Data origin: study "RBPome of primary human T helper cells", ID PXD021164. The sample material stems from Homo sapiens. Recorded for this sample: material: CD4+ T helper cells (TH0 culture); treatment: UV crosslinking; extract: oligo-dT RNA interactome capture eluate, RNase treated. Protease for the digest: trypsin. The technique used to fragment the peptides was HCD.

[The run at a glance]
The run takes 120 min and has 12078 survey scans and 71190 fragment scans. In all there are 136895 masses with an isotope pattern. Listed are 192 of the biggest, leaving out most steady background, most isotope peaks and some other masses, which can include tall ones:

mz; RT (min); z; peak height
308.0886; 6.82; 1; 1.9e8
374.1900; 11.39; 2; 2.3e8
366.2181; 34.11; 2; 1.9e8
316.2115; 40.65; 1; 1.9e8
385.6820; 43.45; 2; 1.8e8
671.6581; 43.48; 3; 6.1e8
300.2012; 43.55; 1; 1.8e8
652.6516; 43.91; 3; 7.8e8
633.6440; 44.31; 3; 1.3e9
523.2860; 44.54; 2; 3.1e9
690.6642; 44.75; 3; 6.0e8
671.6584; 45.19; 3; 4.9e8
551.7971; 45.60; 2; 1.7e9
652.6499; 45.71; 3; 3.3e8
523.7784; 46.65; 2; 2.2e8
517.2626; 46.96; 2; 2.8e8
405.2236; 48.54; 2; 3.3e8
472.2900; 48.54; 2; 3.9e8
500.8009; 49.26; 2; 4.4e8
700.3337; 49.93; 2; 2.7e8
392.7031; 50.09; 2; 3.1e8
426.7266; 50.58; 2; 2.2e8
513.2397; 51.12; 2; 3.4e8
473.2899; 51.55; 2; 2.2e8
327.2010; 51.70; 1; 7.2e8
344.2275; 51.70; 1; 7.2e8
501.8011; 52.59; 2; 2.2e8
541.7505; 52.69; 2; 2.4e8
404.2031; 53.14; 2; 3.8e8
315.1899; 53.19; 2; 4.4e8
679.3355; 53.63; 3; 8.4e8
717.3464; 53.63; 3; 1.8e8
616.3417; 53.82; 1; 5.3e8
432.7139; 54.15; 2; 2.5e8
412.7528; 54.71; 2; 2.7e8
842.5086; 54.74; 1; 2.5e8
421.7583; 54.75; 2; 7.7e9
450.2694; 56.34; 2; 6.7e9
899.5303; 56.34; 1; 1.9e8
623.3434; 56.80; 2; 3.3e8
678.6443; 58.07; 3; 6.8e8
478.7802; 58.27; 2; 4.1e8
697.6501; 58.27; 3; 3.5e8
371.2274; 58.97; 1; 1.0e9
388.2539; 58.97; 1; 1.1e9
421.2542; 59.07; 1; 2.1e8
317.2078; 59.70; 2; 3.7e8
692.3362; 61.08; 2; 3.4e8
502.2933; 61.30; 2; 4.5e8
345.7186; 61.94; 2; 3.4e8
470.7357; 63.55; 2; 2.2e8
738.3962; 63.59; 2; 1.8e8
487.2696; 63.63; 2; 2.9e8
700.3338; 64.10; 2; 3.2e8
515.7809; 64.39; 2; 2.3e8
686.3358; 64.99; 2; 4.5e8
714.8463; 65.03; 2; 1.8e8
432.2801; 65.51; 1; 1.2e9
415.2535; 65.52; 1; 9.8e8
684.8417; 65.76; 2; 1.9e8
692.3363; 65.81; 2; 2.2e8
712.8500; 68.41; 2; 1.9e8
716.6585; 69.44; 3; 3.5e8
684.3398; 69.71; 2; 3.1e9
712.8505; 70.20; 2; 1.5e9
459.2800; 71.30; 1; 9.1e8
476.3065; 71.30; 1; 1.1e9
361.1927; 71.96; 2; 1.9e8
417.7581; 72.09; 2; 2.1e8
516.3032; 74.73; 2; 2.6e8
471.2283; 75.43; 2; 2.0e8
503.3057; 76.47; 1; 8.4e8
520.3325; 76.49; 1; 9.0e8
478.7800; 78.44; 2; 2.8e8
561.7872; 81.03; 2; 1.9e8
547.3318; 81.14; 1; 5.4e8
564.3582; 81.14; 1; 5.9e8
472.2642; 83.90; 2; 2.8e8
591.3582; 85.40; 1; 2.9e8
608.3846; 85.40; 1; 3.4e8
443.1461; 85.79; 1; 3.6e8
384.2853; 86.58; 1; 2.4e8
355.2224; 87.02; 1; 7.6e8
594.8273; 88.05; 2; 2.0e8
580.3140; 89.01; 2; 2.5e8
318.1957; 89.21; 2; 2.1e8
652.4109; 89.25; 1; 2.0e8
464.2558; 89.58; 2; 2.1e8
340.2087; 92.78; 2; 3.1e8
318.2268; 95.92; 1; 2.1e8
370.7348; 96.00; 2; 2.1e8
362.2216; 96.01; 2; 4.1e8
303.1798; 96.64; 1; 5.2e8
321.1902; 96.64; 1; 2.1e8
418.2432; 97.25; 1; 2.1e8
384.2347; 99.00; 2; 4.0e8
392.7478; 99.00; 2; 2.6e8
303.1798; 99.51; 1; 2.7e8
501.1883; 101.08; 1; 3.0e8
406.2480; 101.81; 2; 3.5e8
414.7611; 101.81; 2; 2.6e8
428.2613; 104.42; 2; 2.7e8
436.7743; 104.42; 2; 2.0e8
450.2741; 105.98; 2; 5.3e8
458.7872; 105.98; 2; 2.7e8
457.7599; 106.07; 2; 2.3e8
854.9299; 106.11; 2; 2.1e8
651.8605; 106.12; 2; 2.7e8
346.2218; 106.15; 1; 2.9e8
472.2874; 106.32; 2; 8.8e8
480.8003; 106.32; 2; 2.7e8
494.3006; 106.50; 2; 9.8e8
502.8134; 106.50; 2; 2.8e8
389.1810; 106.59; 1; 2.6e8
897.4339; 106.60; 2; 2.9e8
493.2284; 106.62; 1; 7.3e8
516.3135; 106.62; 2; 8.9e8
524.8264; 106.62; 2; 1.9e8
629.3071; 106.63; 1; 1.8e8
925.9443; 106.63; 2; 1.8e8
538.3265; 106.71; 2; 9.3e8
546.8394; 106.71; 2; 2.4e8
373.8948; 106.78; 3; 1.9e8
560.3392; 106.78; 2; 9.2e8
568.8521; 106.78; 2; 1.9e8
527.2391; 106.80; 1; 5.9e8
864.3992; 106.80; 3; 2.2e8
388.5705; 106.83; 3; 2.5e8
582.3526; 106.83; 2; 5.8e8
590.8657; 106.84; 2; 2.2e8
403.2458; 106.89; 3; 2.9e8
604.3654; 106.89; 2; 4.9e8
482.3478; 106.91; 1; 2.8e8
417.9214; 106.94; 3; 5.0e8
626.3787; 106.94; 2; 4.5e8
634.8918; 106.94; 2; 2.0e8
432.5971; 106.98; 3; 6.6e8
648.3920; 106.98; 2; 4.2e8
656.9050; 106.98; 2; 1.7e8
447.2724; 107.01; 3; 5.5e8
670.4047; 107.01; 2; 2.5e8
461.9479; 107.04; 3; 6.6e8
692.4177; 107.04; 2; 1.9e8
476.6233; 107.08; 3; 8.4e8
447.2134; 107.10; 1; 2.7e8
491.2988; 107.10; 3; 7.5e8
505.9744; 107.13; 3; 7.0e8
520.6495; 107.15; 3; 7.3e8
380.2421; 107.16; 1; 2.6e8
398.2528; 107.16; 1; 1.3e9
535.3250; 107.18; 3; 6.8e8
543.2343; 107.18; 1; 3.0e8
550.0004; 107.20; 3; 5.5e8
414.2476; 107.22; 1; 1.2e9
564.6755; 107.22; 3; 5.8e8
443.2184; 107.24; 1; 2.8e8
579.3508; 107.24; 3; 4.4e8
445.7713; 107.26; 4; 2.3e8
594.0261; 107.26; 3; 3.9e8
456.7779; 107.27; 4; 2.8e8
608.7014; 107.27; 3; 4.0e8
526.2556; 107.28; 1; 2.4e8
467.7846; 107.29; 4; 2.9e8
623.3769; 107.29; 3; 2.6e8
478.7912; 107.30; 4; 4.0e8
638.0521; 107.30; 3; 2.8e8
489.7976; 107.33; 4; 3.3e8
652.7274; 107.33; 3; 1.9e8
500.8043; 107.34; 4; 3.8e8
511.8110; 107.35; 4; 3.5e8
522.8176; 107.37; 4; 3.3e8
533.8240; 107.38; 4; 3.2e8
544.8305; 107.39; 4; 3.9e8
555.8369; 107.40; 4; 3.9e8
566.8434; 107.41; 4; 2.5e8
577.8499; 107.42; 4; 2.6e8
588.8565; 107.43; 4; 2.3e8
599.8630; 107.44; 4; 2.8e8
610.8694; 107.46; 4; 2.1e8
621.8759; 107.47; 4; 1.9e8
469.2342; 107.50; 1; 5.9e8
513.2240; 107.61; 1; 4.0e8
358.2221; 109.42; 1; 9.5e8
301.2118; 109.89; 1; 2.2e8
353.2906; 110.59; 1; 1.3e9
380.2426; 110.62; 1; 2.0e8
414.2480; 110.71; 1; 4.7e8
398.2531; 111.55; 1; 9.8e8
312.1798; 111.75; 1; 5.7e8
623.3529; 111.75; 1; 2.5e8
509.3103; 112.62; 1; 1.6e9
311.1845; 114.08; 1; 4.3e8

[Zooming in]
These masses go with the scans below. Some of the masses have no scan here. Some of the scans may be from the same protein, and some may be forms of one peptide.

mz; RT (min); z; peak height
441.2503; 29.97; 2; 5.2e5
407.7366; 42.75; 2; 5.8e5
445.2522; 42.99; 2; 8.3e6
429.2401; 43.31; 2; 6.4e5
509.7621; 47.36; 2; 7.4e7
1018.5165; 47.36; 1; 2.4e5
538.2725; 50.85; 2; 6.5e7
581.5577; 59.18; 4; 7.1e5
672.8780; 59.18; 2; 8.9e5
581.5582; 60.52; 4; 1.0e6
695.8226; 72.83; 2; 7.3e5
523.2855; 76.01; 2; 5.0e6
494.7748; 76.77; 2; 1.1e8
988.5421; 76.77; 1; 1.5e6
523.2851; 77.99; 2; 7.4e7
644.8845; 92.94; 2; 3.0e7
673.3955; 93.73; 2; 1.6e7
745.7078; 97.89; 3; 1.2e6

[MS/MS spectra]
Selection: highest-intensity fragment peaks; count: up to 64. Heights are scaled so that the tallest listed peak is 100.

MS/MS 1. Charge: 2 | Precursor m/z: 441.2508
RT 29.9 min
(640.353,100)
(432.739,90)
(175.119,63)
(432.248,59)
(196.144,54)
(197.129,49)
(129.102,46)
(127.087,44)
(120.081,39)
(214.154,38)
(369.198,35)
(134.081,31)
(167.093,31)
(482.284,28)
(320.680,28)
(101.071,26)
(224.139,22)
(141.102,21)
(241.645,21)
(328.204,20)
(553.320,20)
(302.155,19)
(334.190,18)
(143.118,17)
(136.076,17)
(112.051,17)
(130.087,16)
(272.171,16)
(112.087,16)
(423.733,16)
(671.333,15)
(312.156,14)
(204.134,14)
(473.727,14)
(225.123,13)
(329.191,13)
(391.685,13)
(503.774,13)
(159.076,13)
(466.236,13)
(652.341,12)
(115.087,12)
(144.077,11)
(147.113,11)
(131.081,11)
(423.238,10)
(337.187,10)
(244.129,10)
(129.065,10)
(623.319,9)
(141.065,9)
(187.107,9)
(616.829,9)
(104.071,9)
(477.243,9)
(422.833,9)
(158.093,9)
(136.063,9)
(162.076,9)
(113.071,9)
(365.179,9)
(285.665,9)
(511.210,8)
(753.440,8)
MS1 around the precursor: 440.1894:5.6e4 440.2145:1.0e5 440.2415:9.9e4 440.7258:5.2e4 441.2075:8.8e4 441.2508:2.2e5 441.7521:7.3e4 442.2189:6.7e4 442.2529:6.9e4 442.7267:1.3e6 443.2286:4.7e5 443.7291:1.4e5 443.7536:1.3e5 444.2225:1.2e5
Ion assignments: a1 = 101.071, immonium R-NH3 = 112.087, SA-CO internal = 131.081, SA-H2O internal = 141.065, y1-NH3 = 158.093, SA internal = 159.076, y1 = 175.119, a2 = 214.154, b2-H2O = 224.139, b2-NH3 = 225.123, b3-NH3 = 312.156, y5++ = 320.680, y2 = 369.198, prec-H2O++ = 432.248, prec-NH3++ = 432.739, y3 = 482.284, y4 = 553.320, y5-NH3 = 623.319, y5 = 640.353, y6 = 753.440
Best candidate: QLSALH(cam)R, good
Source protein: Large ribosomal subunit protein eL15 (RPL15, P61313)

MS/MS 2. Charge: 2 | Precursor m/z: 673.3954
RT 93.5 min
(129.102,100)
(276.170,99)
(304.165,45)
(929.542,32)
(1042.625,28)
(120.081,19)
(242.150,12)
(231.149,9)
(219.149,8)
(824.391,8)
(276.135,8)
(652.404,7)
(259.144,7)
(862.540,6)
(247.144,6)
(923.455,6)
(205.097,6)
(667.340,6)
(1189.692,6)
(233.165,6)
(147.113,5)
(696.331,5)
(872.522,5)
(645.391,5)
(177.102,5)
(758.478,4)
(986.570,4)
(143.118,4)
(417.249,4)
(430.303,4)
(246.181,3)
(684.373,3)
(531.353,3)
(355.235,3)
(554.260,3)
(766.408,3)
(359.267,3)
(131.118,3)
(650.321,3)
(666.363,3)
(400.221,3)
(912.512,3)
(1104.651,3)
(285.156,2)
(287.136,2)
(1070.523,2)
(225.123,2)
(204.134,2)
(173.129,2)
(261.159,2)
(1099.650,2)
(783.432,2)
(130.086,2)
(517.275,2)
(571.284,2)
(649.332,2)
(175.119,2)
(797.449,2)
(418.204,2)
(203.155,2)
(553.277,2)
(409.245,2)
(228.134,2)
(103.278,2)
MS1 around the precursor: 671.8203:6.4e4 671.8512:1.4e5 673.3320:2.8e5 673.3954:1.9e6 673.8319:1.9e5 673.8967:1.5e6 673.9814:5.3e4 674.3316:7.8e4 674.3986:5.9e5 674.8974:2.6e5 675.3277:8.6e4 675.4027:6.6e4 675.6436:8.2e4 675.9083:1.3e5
Ion assignments: immonium F = 120.081, a1 = 129.102, y1-NH3 = 130.086, y1 = 147.113, NL internal = 228.134, FI-CO internal = 233.165, y2 = 246.181, FI internal = 261.159, a2 = 276.170, IGN internal = 285.156, NTA internal = 287.136, b2 = 304.165, y3 = 359.267, LNTA internal = 400.221, b3 = 417.249, y4 = 430.303, y5 = 531.353, b5-NH3 = 571.284, y6 = 645.391, b6-NH3 = 684.373, y7 = 758.478, y8 = 872.522, y9-NH3 = 912.512, y9 = 929.542, y10 = 1042.625, y11 = 1189.692
Best candidate: (cam)-VFIGNLNTALVK, good
Source protein: RNA-binding protein Raly (RALY, Q9UKM9) (or a close relative)

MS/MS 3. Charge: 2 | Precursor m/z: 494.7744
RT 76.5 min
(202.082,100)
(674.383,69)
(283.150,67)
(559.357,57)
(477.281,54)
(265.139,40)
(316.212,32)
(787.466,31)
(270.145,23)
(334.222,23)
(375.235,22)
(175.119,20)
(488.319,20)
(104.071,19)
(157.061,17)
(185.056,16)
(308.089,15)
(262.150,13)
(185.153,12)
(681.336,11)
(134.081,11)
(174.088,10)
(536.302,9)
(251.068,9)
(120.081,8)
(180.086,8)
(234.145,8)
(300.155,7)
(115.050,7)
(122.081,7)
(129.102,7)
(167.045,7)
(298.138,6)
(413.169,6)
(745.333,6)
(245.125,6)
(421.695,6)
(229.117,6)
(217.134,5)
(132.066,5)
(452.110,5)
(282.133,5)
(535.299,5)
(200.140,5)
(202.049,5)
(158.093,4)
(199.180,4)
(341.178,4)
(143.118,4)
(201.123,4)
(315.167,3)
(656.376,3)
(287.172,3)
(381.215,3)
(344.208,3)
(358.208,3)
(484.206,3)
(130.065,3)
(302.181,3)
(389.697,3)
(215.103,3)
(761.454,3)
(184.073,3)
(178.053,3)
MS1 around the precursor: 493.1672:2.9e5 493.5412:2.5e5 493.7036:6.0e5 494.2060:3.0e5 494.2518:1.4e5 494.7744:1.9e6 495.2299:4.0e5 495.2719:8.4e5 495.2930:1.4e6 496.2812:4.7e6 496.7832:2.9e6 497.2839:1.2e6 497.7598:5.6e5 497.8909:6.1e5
Ion assignments: y1-NH3 = 158.093, a2 = 174.088, y1 = 175.119, b2-H2O = 184.073, b2-NH3 = 185.056, LS internal = 201.123, b2 = 202.082, ID internal = 229.117, y2-NH3 = 245.125, y2 = 262.150, a3 = 287.172, b3-NH3 = 298.138, IDA internal = 300.155, b3 = 315.167, y3-NH3 = 358.208, y3 = 375.235, b4-NH3 = 413.169, b5-NH3 = 484.206, y4 = 488.319, y5 = 559.357, y6-H2O = 656.376, y6 = 674.383, y7 = 787.466
Best candidate: SNIDALLSR, firm
Source protein: RNA-binding protein Raly (RALY, Q9UKM9)

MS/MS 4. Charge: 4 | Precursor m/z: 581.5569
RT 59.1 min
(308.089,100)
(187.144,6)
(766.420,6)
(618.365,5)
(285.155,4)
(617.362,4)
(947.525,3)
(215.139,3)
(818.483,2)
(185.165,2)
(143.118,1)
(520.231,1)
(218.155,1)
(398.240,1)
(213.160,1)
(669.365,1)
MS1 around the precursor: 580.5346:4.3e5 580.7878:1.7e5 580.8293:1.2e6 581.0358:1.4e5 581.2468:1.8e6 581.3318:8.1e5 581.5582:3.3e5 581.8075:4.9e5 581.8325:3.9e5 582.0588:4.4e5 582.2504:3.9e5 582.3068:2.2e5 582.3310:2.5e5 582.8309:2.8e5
Ion assignments: a2 = 185.165, b2 = 213.160, y5 = 669.365
Best candidate: VLAGQTLDINM(ox)AGEPKPD(cam)RPK, speculative
Source protein: RNA-binding protein Raly (RALY, Q9UKM9), if the peptide is right

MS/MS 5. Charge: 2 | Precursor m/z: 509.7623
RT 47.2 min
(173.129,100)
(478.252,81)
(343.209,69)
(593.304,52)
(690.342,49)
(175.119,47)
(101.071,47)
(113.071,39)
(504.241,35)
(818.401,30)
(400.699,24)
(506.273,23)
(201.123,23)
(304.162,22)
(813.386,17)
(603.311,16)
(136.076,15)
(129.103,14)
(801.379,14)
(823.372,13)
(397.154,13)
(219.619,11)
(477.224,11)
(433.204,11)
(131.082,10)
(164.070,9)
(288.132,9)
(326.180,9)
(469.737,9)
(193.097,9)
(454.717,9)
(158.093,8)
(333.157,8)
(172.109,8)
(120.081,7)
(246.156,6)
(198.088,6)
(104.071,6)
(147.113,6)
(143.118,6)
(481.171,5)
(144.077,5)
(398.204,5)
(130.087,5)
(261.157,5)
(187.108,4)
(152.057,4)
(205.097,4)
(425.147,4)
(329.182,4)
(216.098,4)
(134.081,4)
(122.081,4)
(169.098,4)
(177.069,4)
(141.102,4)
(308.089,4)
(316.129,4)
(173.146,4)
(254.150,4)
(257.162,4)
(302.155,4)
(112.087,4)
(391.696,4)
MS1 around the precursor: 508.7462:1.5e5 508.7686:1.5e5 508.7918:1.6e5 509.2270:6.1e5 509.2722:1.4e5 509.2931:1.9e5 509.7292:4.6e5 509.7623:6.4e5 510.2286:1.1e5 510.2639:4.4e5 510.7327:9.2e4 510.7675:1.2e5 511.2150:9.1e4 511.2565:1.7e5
Ion assignments: immonium Q = 101.071, immonium R-NH3 = 112.087, y1-NH3 = 158.093, a2 = 173.129, y1 = 175.119, b2 = 201.123, y5++ = 302.155, y2 = 304.162, b3 = 329.182, b4-H2O = 398.204, y7-H2O++ = 400.699, y3 = 433.204, y4 = 504.241, y5 = 603.311, y6 = 690.342, y7-NH3 = 801.379, y7 = 818.401
Best candidate: SLQSVAEER, firm
Source protein: Large ribosomal subunit protein eL15 (RPL15, P61313)

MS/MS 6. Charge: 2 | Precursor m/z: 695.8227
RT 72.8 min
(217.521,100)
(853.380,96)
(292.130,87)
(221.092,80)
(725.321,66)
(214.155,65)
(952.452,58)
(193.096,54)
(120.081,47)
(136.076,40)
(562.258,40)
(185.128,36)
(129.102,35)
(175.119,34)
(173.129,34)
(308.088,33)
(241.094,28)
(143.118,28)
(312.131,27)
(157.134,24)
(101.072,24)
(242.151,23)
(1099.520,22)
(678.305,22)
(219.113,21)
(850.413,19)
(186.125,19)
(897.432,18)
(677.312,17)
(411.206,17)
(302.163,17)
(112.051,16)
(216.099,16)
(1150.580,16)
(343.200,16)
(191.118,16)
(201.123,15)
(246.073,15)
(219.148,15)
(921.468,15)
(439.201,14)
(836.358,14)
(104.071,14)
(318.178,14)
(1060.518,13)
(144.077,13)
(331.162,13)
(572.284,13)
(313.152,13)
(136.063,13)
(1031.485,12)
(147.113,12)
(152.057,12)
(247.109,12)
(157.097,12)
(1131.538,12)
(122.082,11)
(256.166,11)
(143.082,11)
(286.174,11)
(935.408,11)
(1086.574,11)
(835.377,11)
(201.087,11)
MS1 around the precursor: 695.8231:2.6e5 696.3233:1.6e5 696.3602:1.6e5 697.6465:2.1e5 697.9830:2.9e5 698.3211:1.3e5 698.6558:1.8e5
Ion assignments: immonium Q = 101.072, immonium F = 120.081, immonium Y = 136.076, y1 = 175.119, AF-CO internal = 191.118, a2 = 193.096, AF internal = 219.113, b2 = 221.092, b3 = 292.130, a4 = 411.206, b4 = 439.201, y4 = 562.258, y5 = 725.321, y6-H2O = 835.377, y6-NH3 = 836.358, y6 = 853.380, y7 = 952.452, y8 = 1099.520
Best candidate: GYAFVQYSNE(cam)R, fair
Source protein: RNA-binding protein Raly (RALY, Q9UKM9), if the peptide is right

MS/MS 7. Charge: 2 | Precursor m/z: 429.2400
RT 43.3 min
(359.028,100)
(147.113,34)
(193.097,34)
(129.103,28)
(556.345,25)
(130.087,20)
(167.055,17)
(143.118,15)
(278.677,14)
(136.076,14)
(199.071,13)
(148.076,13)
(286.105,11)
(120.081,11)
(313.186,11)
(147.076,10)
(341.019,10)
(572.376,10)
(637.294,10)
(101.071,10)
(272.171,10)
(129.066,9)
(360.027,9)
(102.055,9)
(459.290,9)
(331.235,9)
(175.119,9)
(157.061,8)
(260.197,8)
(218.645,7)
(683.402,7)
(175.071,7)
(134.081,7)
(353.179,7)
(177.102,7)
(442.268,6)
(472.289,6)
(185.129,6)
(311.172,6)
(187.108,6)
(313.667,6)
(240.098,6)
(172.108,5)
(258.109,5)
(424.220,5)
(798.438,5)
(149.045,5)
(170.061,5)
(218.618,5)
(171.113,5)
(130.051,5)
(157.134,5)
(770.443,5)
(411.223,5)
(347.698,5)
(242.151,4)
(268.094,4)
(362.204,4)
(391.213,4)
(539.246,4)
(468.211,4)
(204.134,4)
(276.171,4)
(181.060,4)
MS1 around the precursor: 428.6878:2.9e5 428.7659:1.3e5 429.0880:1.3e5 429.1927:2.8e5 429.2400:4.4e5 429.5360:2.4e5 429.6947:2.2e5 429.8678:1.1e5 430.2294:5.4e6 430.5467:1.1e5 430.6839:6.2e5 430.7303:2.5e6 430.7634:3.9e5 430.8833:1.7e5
Ion assignments: immonium Q = 101.071, y1-H2O = 129.103, y1-NH3 = 130.087, a2 = 147.076, y1 = 147.113, b2-H2O = 157.061, b2 = 175.071, a3 = 258.109, y2 = 260.197, b3-H2O = 268.094, b3 = 286.105, LQA internal = 313.186, y3 = 331.235, E(-h2o)LQ internal = 353.179, E(-h2o)LQA internal = 424.220, y4-NH3 = 442.268, y4 = 459.290, y5 = 572.376, y6 = 683.402, y7 = 770.443
Best candidate: SSE(-h2o)LQAIK, good
Source protein: RNA-binding protein Raly (RALY, Q9UKM9)

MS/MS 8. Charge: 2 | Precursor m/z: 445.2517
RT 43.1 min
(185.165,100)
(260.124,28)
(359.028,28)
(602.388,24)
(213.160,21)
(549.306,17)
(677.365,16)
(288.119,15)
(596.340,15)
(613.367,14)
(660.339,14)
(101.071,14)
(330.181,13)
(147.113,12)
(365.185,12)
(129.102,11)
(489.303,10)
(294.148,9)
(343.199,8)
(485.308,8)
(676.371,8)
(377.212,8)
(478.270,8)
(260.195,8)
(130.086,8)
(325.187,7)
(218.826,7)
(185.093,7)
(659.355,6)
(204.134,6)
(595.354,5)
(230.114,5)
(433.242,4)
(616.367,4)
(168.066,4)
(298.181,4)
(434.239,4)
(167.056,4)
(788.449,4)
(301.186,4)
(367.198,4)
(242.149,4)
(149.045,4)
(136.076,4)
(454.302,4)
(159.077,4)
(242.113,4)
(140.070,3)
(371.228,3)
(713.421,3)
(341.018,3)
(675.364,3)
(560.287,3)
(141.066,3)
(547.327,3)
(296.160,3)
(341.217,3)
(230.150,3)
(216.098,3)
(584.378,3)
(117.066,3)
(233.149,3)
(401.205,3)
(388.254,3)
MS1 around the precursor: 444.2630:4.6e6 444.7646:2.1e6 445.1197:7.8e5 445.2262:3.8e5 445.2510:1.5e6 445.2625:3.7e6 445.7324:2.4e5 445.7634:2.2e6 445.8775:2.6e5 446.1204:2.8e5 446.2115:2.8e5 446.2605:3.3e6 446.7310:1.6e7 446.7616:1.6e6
Ion assignments: immonium Q = 101.071, y1-H2O = 129.102, y1-NH3 = 130.086, y1 = 147.113, b1 = 159.077, a2 = 260.124, y2 = 260.195, b2 = 288.119, LTQ-H2O internal = 325.187, LTQ internal = 343.199, y3-NH3 = 371.228, y3 = 388.254, b3 = 401.205, y4 = 489.303, y5-H2O = 584.378, y5 = 602.388, y6-H2O = 713.421
Best candidate: (cam)-TELTQIK, fair / TE(cam)LTQIK, speculative
Too few site-determining ions to place the modification firmly.
Source protein: RNA-binding protein Raly (RALY, Q9UKM9)

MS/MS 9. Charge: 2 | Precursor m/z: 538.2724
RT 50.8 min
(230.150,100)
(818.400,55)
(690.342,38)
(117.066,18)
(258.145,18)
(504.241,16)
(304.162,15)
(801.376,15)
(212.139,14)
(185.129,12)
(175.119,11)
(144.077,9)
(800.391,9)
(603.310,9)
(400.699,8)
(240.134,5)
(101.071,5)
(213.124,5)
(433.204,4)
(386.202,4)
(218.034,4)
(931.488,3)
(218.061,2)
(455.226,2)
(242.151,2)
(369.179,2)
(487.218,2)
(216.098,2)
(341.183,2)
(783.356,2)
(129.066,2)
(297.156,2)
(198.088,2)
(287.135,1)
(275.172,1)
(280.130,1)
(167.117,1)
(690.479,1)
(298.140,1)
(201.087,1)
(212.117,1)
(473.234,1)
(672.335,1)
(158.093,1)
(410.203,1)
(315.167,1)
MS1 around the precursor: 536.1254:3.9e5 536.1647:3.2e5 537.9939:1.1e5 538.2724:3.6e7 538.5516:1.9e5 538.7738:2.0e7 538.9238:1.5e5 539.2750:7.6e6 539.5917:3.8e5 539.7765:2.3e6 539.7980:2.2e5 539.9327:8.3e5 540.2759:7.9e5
Against scan 5, this peptide measures about 57.02 Da heavier. Recurring here: scan 5's y1, y2, y3, y4, y5, y6 and y7. Moved by the same mass: scan 5's b2 to 258.145, b3 to 386.202.
Ion assignments: immonium Q = 101.071, a1 = 117.066, y1-NH3 = 158.093, y1 = 175.119, QS-H2O internal = 198.088, AE internal = 201.087, QS internal = 216.098, a2 = 230.150, b2-H2O = 240.134, LQ internal = 242.151, b2 = 258.145, y2-NH3 = 287.135, QSV-H2O internal = 297.156, y2 = 304.162, QSV internal = 315.167, b3-NH3 = 369.179, b3 = 386.202, y7-H2O++ = 400.699, y3 = 433.204, b4-H2O = 455.226, b4 = 473.234, y4-NH3 = 487.218, y4 = 504.241, y5 = 603.310, y6-H2O = 672.335, y6 = 690.342, y7-H2O = 800.391, y7-NH3 = 801.376, y7 = 818.400, y8 = 931.488
Best candidate: (cam)-SLQSVAEER, fair
Source protein: Large ribosomal subunit protein eL15 (RPL15, P61313), if the peptide is right

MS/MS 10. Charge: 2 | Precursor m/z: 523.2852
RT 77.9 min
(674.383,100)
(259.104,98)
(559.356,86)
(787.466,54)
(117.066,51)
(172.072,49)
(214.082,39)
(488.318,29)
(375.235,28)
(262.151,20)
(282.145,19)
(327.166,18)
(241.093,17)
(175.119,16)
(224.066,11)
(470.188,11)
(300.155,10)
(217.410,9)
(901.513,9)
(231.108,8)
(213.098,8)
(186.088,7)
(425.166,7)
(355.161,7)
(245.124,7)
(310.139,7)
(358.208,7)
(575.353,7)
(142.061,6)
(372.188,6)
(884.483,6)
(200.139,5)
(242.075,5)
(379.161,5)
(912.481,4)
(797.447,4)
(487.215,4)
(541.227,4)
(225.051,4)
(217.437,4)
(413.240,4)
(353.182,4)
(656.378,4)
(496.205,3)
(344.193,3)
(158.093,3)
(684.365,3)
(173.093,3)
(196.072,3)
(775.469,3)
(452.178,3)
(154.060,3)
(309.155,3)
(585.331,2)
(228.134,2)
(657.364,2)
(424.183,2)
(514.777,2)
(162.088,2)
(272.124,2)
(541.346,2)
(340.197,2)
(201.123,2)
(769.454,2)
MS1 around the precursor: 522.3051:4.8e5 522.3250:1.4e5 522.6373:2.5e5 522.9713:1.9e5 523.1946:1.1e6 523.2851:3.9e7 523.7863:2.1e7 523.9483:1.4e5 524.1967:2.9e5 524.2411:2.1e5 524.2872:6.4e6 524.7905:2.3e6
Relative to scan 3, the neutral mass is about 57.02 Da heavier. The peaks in common include scan 3's y1, y2, y3, y4, y5, y6 and y7. Moved by the same mass: that scan's b2 to 259.104, b3 to 372.188.
Ion assignments: a1 = 117.066, y1-NH3 = 158.093, y1 = 175.119, NI-CO internal = 200.139, LS internal = 201.123, NI internal = 228.134, a2 = 231.108, b2-H2O = 241.093, b2-NH3 = 242.075, y2-NH3 = 245.124, b2 = 259.104, y2 = 262.151, IDA internal = 300.155, a3 = 344.193, b3-NH3 = 355.161, y3-NH3 = 358.208, b3 = 372.188, y3 = 375.235, IDAL internal = 413.240, b4-NH3 = 470.188, b4 = 487.215, y4 = 488.318, prec-NH3++ = 514.777, b5-NH3 = 541.227, y5-H2O = 541.346, y5 = 559.356, y6-H2O = 656.378, y6 = 674.383, y7-H2O = 769.454, y7 = 787.466, y8-NH3 = 884.483, y8 = 901.513
Best candidate: (cam)-SNIDALLSR, fair
Source protein: RNA-binding protein Raly (RALY, Q9UKM9), if the peptide is right

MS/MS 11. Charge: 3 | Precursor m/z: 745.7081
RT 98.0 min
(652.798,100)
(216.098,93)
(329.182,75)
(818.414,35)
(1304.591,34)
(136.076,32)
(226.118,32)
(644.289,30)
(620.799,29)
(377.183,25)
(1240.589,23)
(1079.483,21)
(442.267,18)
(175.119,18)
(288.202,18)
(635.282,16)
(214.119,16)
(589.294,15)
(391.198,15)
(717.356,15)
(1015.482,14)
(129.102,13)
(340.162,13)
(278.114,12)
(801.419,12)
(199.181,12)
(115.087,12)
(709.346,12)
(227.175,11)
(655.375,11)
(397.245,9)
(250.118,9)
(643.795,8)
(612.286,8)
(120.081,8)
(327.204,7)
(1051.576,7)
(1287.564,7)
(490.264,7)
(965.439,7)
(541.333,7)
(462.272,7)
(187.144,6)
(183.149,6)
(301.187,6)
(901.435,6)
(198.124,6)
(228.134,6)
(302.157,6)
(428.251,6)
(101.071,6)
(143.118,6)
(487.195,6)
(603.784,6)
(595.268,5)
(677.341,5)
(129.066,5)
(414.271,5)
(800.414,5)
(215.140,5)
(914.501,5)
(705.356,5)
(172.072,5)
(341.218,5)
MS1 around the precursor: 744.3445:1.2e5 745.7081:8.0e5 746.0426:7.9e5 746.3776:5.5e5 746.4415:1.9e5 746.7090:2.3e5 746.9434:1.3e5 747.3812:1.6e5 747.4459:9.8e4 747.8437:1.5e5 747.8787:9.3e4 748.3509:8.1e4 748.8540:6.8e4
Ion assignments: immonium Q = 101.071, immonium Y = 136.076, y1 = 175.119, PQ-CO internal = 198.124, LI-CO internal = 199.181, VN internal = 214.119, b2 = 216.098, PQ internal = 226.118, LI internal = 227.175, NL internal = 228.134, NY-CO internal = 250.118, NY internal = 278.114, y2 = 288.202, a3 = 301.187, IVN internal = 327.204, b3 = 329.182, PQN internal = 340.162, NLI internal = 341.218, VNY internal = 377.183, NYL internal = 391.198, a4 = 414.271, b4 = 442.267, PQNM(ox) internal = 487.195, IVNY internal = 490.264, b5 = 541.333, y4 = 589.294, y9-H2O++ = 595.268, y10-CH4SO++ = 620.799, y10-H2O++ = 643.795, y10-NH3++ = 644.289, y10++ = 652.798, b6 = 655.375, y11-CH4SO++ = 677.341, y11++ = 709.346, y5 = 717.356, b7-NH3 = 801.419, y6 = 818.414, y7-CH4SO = 901.435, b8-NH3 = 914.501, y7 = 965.439, y8-CH4SO = 1015.482, y8 = 1079.483, y10-CH4SO = 1240.589, y10-NH3 = 1287.564, y10 = 1304.591
Best candidate: TNLIVNYLPQNM(ox)TQDE(cam)LR, tentative / TNLIVNYLPQNM(ox)TQD(cam)ELR, speculative
Too few site-determining ions to place the modification firmly.
Source protein: ELAV-like protein 1 (ELAVL1, Q15717), if the peptide is right

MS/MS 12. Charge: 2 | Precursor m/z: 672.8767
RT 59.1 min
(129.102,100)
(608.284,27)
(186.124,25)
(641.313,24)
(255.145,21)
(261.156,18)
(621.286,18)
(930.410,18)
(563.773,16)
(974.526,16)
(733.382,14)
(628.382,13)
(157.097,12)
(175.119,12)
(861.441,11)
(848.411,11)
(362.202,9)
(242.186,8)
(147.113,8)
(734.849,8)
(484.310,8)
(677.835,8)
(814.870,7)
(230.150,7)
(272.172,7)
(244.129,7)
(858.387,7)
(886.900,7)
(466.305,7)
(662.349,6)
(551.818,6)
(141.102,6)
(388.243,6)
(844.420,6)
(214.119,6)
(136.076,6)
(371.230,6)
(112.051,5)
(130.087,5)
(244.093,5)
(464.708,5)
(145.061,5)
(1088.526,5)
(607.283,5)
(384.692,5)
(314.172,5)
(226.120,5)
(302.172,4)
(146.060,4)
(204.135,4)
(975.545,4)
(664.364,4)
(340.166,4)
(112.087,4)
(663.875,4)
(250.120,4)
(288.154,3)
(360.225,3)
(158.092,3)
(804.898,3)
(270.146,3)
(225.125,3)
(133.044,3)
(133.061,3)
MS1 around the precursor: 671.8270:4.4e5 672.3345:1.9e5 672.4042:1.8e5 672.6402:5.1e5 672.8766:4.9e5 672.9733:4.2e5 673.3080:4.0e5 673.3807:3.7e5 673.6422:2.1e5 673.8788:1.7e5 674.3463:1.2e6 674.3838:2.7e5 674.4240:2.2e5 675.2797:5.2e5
Ion assignments: y1-H2O = 129.102, y1-NH3 = 130.087, y1 = 147.113, b2-H2O = 225.125, y2-NH3 = 244.129, y2 = 261.156, y3 = 362.202, b3 = 371.230, b4-H2O = 466.305, b4 = 484.310, y10++ = 551.818, y6 = 662.349, prec-H2O++ = 663.875, prec-NH3++ = 664.364, y7 = 733.382, y8-NH3 = 844.420, y8 = 861.441, y9 = 974.526
Best candidate: (ac)-SLKLQASNVTNK, firm
Source protein: RNA-binding protein Raly (RALY, Q9UKM9)

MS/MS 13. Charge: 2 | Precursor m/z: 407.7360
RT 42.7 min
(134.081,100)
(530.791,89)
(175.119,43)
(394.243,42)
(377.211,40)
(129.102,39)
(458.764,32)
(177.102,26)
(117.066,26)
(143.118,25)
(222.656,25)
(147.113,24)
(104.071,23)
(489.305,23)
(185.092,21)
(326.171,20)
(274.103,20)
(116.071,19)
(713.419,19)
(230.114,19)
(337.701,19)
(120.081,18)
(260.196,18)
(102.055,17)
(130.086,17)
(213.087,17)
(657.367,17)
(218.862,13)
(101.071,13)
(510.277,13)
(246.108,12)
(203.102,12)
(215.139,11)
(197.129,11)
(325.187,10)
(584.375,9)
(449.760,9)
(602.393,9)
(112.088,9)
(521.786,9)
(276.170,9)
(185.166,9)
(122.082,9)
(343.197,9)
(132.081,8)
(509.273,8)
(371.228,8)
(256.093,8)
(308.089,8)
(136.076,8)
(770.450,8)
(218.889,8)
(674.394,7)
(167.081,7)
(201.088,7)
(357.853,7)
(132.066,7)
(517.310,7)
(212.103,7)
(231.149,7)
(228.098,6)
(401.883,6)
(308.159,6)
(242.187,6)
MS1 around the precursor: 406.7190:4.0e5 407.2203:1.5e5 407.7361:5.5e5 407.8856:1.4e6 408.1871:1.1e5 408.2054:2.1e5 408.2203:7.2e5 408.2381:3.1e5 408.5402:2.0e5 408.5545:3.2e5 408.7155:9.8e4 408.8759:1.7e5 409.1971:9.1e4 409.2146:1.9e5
Ion assignments: immonium Q = 101.071, y1-H2O = 129.102, y1-NH3 = 130.086, y1 = 147.113, a2 = 185.092, b2 = 213.087, y2-H2O = 242.187, y2 = 260.196, b3-H2O = 308.159, b3 = 326.171, y3-NH3 = 371.228, y4 = 489.305, y5-H2O = 584.375, y5 = 602.393, y6 = 713.419
Best candidate: TE(-h2o)LTQIK, tentative / T(-h2o)ELTQIK, speculative
Too few site-determining ions to place the modification firmly.
Source protein: RNA-binding protein Raly (RALY, Q9UKM9)

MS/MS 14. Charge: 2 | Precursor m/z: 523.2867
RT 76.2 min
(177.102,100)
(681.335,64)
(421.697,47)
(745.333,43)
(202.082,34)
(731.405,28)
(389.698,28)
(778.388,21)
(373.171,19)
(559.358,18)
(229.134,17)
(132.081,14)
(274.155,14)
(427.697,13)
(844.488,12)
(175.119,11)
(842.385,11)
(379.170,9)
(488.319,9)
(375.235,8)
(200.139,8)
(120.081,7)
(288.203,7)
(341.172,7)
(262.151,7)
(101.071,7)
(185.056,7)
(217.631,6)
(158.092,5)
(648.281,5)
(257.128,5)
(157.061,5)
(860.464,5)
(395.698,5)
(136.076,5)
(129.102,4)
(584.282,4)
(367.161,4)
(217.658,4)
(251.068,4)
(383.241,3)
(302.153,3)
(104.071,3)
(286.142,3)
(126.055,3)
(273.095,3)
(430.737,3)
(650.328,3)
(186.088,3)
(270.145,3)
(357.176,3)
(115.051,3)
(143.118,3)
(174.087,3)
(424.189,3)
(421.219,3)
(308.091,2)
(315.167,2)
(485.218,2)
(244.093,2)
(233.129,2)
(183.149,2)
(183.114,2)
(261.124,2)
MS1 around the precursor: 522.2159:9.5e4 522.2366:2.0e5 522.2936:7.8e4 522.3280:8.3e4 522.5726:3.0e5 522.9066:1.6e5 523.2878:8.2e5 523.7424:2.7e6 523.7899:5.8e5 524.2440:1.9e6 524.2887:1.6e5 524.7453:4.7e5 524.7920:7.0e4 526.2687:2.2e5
Relative to scan 3, this peptide measures about 57.02 Da heavier. The peaks in common include that scan's b2, b3, y1, y2, y3, y4 and y5. Moved by the same mass: scan 3's y6 to 731.405, y7 to 844.488.
Ion assignments: y1-NH3 = 158.092, a2 = 174.087, y1 = 175.119, b2-NH3 = 185.056, b2 = 202.082, y2 = 262.151, b3 = 315.167, ID(cam)A internal = 357.176, y3 = 375.235, y4 = 488.319, y5 = 559.358, y6 = 731.405, y7 = 844.488
Best candidate: SNID(cam)ALLSR, good
Source protein: RNA-binding protein Raly (RALY, Q9UKM9)

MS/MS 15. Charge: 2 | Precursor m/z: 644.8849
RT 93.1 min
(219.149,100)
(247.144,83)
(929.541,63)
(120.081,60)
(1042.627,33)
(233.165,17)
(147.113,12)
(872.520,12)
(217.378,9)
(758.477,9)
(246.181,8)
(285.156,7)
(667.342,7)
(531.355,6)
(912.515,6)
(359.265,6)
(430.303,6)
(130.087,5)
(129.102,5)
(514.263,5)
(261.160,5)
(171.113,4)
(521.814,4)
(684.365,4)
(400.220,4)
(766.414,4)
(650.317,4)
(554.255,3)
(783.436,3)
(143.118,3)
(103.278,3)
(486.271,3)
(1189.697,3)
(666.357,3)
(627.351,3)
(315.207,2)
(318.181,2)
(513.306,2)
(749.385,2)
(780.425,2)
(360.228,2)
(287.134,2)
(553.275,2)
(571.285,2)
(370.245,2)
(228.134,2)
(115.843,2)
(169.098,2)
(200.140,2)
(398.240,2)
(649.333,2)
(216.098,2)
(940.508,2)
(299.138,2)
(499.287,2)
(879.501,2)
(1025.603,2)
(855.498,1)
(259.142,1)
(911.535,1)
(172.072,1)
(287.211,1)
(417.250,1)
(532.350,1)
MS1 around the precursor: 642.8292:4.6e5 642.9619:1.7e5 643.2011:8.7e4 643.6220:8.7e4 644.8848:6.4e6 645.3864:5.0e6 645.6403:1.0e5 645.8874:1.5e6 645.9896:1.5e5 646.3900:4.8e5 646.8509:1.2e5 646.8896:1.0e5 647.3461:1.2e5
Compared with scan 2, the neutral mass is about 57.02 Da lighter. Recurring here: scan 2's y3, y4, y5, y7, y8, y9, y10 and y11. Shifted by that mass: that scan's b2 to 247.144, b3 to 360.228.
Ion assignments: immonium F = 120.081, y1-H2O = 129.102, y1-NH3 = 130.087, IG-CO internal = 143.118, y1 = 147.113, IG internal = 171.113, GN internal = 172.072, NL-CO internal = 200.140, NT internal = 216.098, a2 = 219.149, NL internal = 228.134, FI-CO internal = 233.165, y2 = 246.181, b2 = 247.144, FI internal = 261.160, IGN internal = 285.156, NTA internal = 287.134, FIG internal = 318.181, y3 = 359.265, b3 = 360.228, IGNL internal = 398.240, LNTA internal = 400.220, b4 = 417.250, y4 = 430.303, y10-NH3++ = 513.306, b5-NH3 = 514.263, y10++ = 521.814, y5 = 531.355, b6-NH3 = 627.351, y7 = 758.477, y8-NH3 = 855.498, y8 = 872.520, y9-H2O = 911.535, y9-NH3 = 912.515, y9 = 929.541, y10-NH3 = 1025.603, y10 = 1042.627, y11 = 1189.697
Best candidate: VFIGNLNTALVK, good / VFIGNLNTAIVK, speculative
These differ only by I and L, which have the same mass.
Source protein: RNA-binding protein Raly (RALY, Q9UKM9) (or a close relative)

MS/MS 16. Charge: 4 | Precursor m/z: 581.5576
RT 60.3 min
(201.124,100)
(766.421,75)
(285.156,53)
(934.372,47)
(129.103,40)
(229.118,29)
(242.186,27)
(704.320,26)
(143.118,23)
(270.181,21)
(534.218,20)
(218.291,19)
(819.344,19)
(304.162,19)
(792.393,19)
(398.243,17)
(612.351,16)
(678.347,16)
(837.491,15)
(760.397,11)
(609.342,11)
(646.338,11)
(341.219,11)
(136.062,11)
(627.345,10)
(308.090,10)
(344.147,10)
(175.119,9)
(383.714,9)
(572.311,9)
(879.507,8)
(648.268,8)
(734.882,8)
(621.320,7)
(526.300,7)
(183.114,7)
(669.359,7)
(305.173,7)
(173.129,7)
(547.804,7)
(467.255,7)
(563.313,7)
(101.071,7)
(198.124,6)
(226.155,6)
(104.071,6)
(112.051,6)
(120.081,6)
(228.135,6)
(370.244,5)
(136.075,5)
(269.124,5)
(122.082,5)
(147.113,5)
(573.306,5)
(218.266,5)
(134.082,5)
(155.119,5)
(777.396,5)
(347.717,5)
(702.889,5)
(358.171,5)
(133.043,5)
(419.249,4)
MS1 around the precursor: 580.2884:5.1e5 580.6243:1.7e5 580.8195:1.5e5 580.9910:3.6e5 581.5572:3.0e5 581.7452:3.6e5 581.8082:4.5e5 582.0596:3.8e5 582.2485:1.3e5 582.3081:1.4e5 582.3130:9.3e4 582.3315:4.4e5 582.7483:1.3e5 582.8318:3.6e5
Ion assignments: immonium Q = 101.071, a1 = 129.103, y1 = 147.113, y2-H2O = 226.155, a2 = 242.186, b2 = 270.181, b3 = 341.219, AGQT internal = 358.171, a4 = 370.244, b4 = 398.243, y7++ = 419.249, b5 = 526.300, y10++ = 547.804, b6-H2O = 609.342, y5 = 612.351, y11++ = 621.320, b6 = 627.345, y12-CH4SO++ = 646.338, y12++ = 678.347, y13-CH4SO++ = 702.889, y13++ = 734.882, y14-CH4SO++ = 760.397, y14++ = 792.393, y7 = 837.491
Best candidate: (cam)-VLAGQTLDINM(ox)AGEPKPDRPK, fair
Source protein: RNA-binding protein Raly (RALY, Q9UKM9), if the peptide is right

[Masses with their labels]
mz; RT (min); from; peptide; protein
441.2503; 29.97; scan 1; QLSALH(cam)R; RPL15
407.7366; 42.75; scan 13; TE(-h2o)LTQIK (site uncertain); RALY
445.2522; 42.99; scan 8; (cam)-TELTQIK (site uncertain); RALY
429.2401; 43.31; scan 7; SSE(-h2o)LQAIK; RALY
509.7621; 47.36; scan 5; SLQSVAEER; RPL15
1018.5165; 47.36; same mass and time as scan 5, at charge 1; SLQSVAEER; RPL15
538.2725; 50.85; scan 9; (cam)-SLQSVAEER (uncertain); RPL15, if the peptide is right
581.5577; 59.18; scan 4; VLAGQTLDINM(ox)AGEPKPD(cam)RPK (only a guess); RALY, if the peptide is right
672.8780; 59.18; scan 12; (ac)-SLKLQASNVTNK; RALY
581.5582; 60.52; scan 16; (cam)-VLAGQTLDINM(ox)AGEPKPDRPK (uncertain); RALY, if the peptide is right
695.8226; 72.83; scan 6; GYAFVQYSNE(cam)R (uncertain); RALY, if the peptide is right
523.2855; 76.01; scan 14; SNID(cam)ALLSR; RALY
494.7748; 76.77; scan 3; SNIDALLSR; RALY
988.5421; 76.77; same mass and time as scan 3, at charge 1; SNIDALLSR; RALY
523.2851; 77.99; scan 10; (cam)-SNIDALLSR (uncertain); RALY, if the peptide is right
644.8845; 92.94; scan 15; VFIGNLNTALVK; RALY (or a close relative)
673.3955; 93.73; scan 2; (cam)-VFIGNLNTALVK; RALY (or a close relative)
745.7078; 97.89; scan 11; TNLIVNYLPQNM(ox)TQDE(cam)LR (only a guess); ELAVL1, if the peptide is right

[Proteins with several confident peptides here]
- Scans 1 and 5: 2 peptides of Large ribosomal subunit protein eL15 (RPL15, P61313). These scans cover residues 32-38 and 97-105 of its 204 residues. Scan 9 may belong here too.
- Scans 2, 3, 7, 8, 12, 13, 14 and 15: 5 peptides of RNA-binding protein Raly (RALY, Q9UKM9). These scans cover residues 2-13, 23-34 and 184-207 of its 306 residues. 1 of the peptides could also come from a close relative. Scans 4, 6, 10 and 16 may belong here too.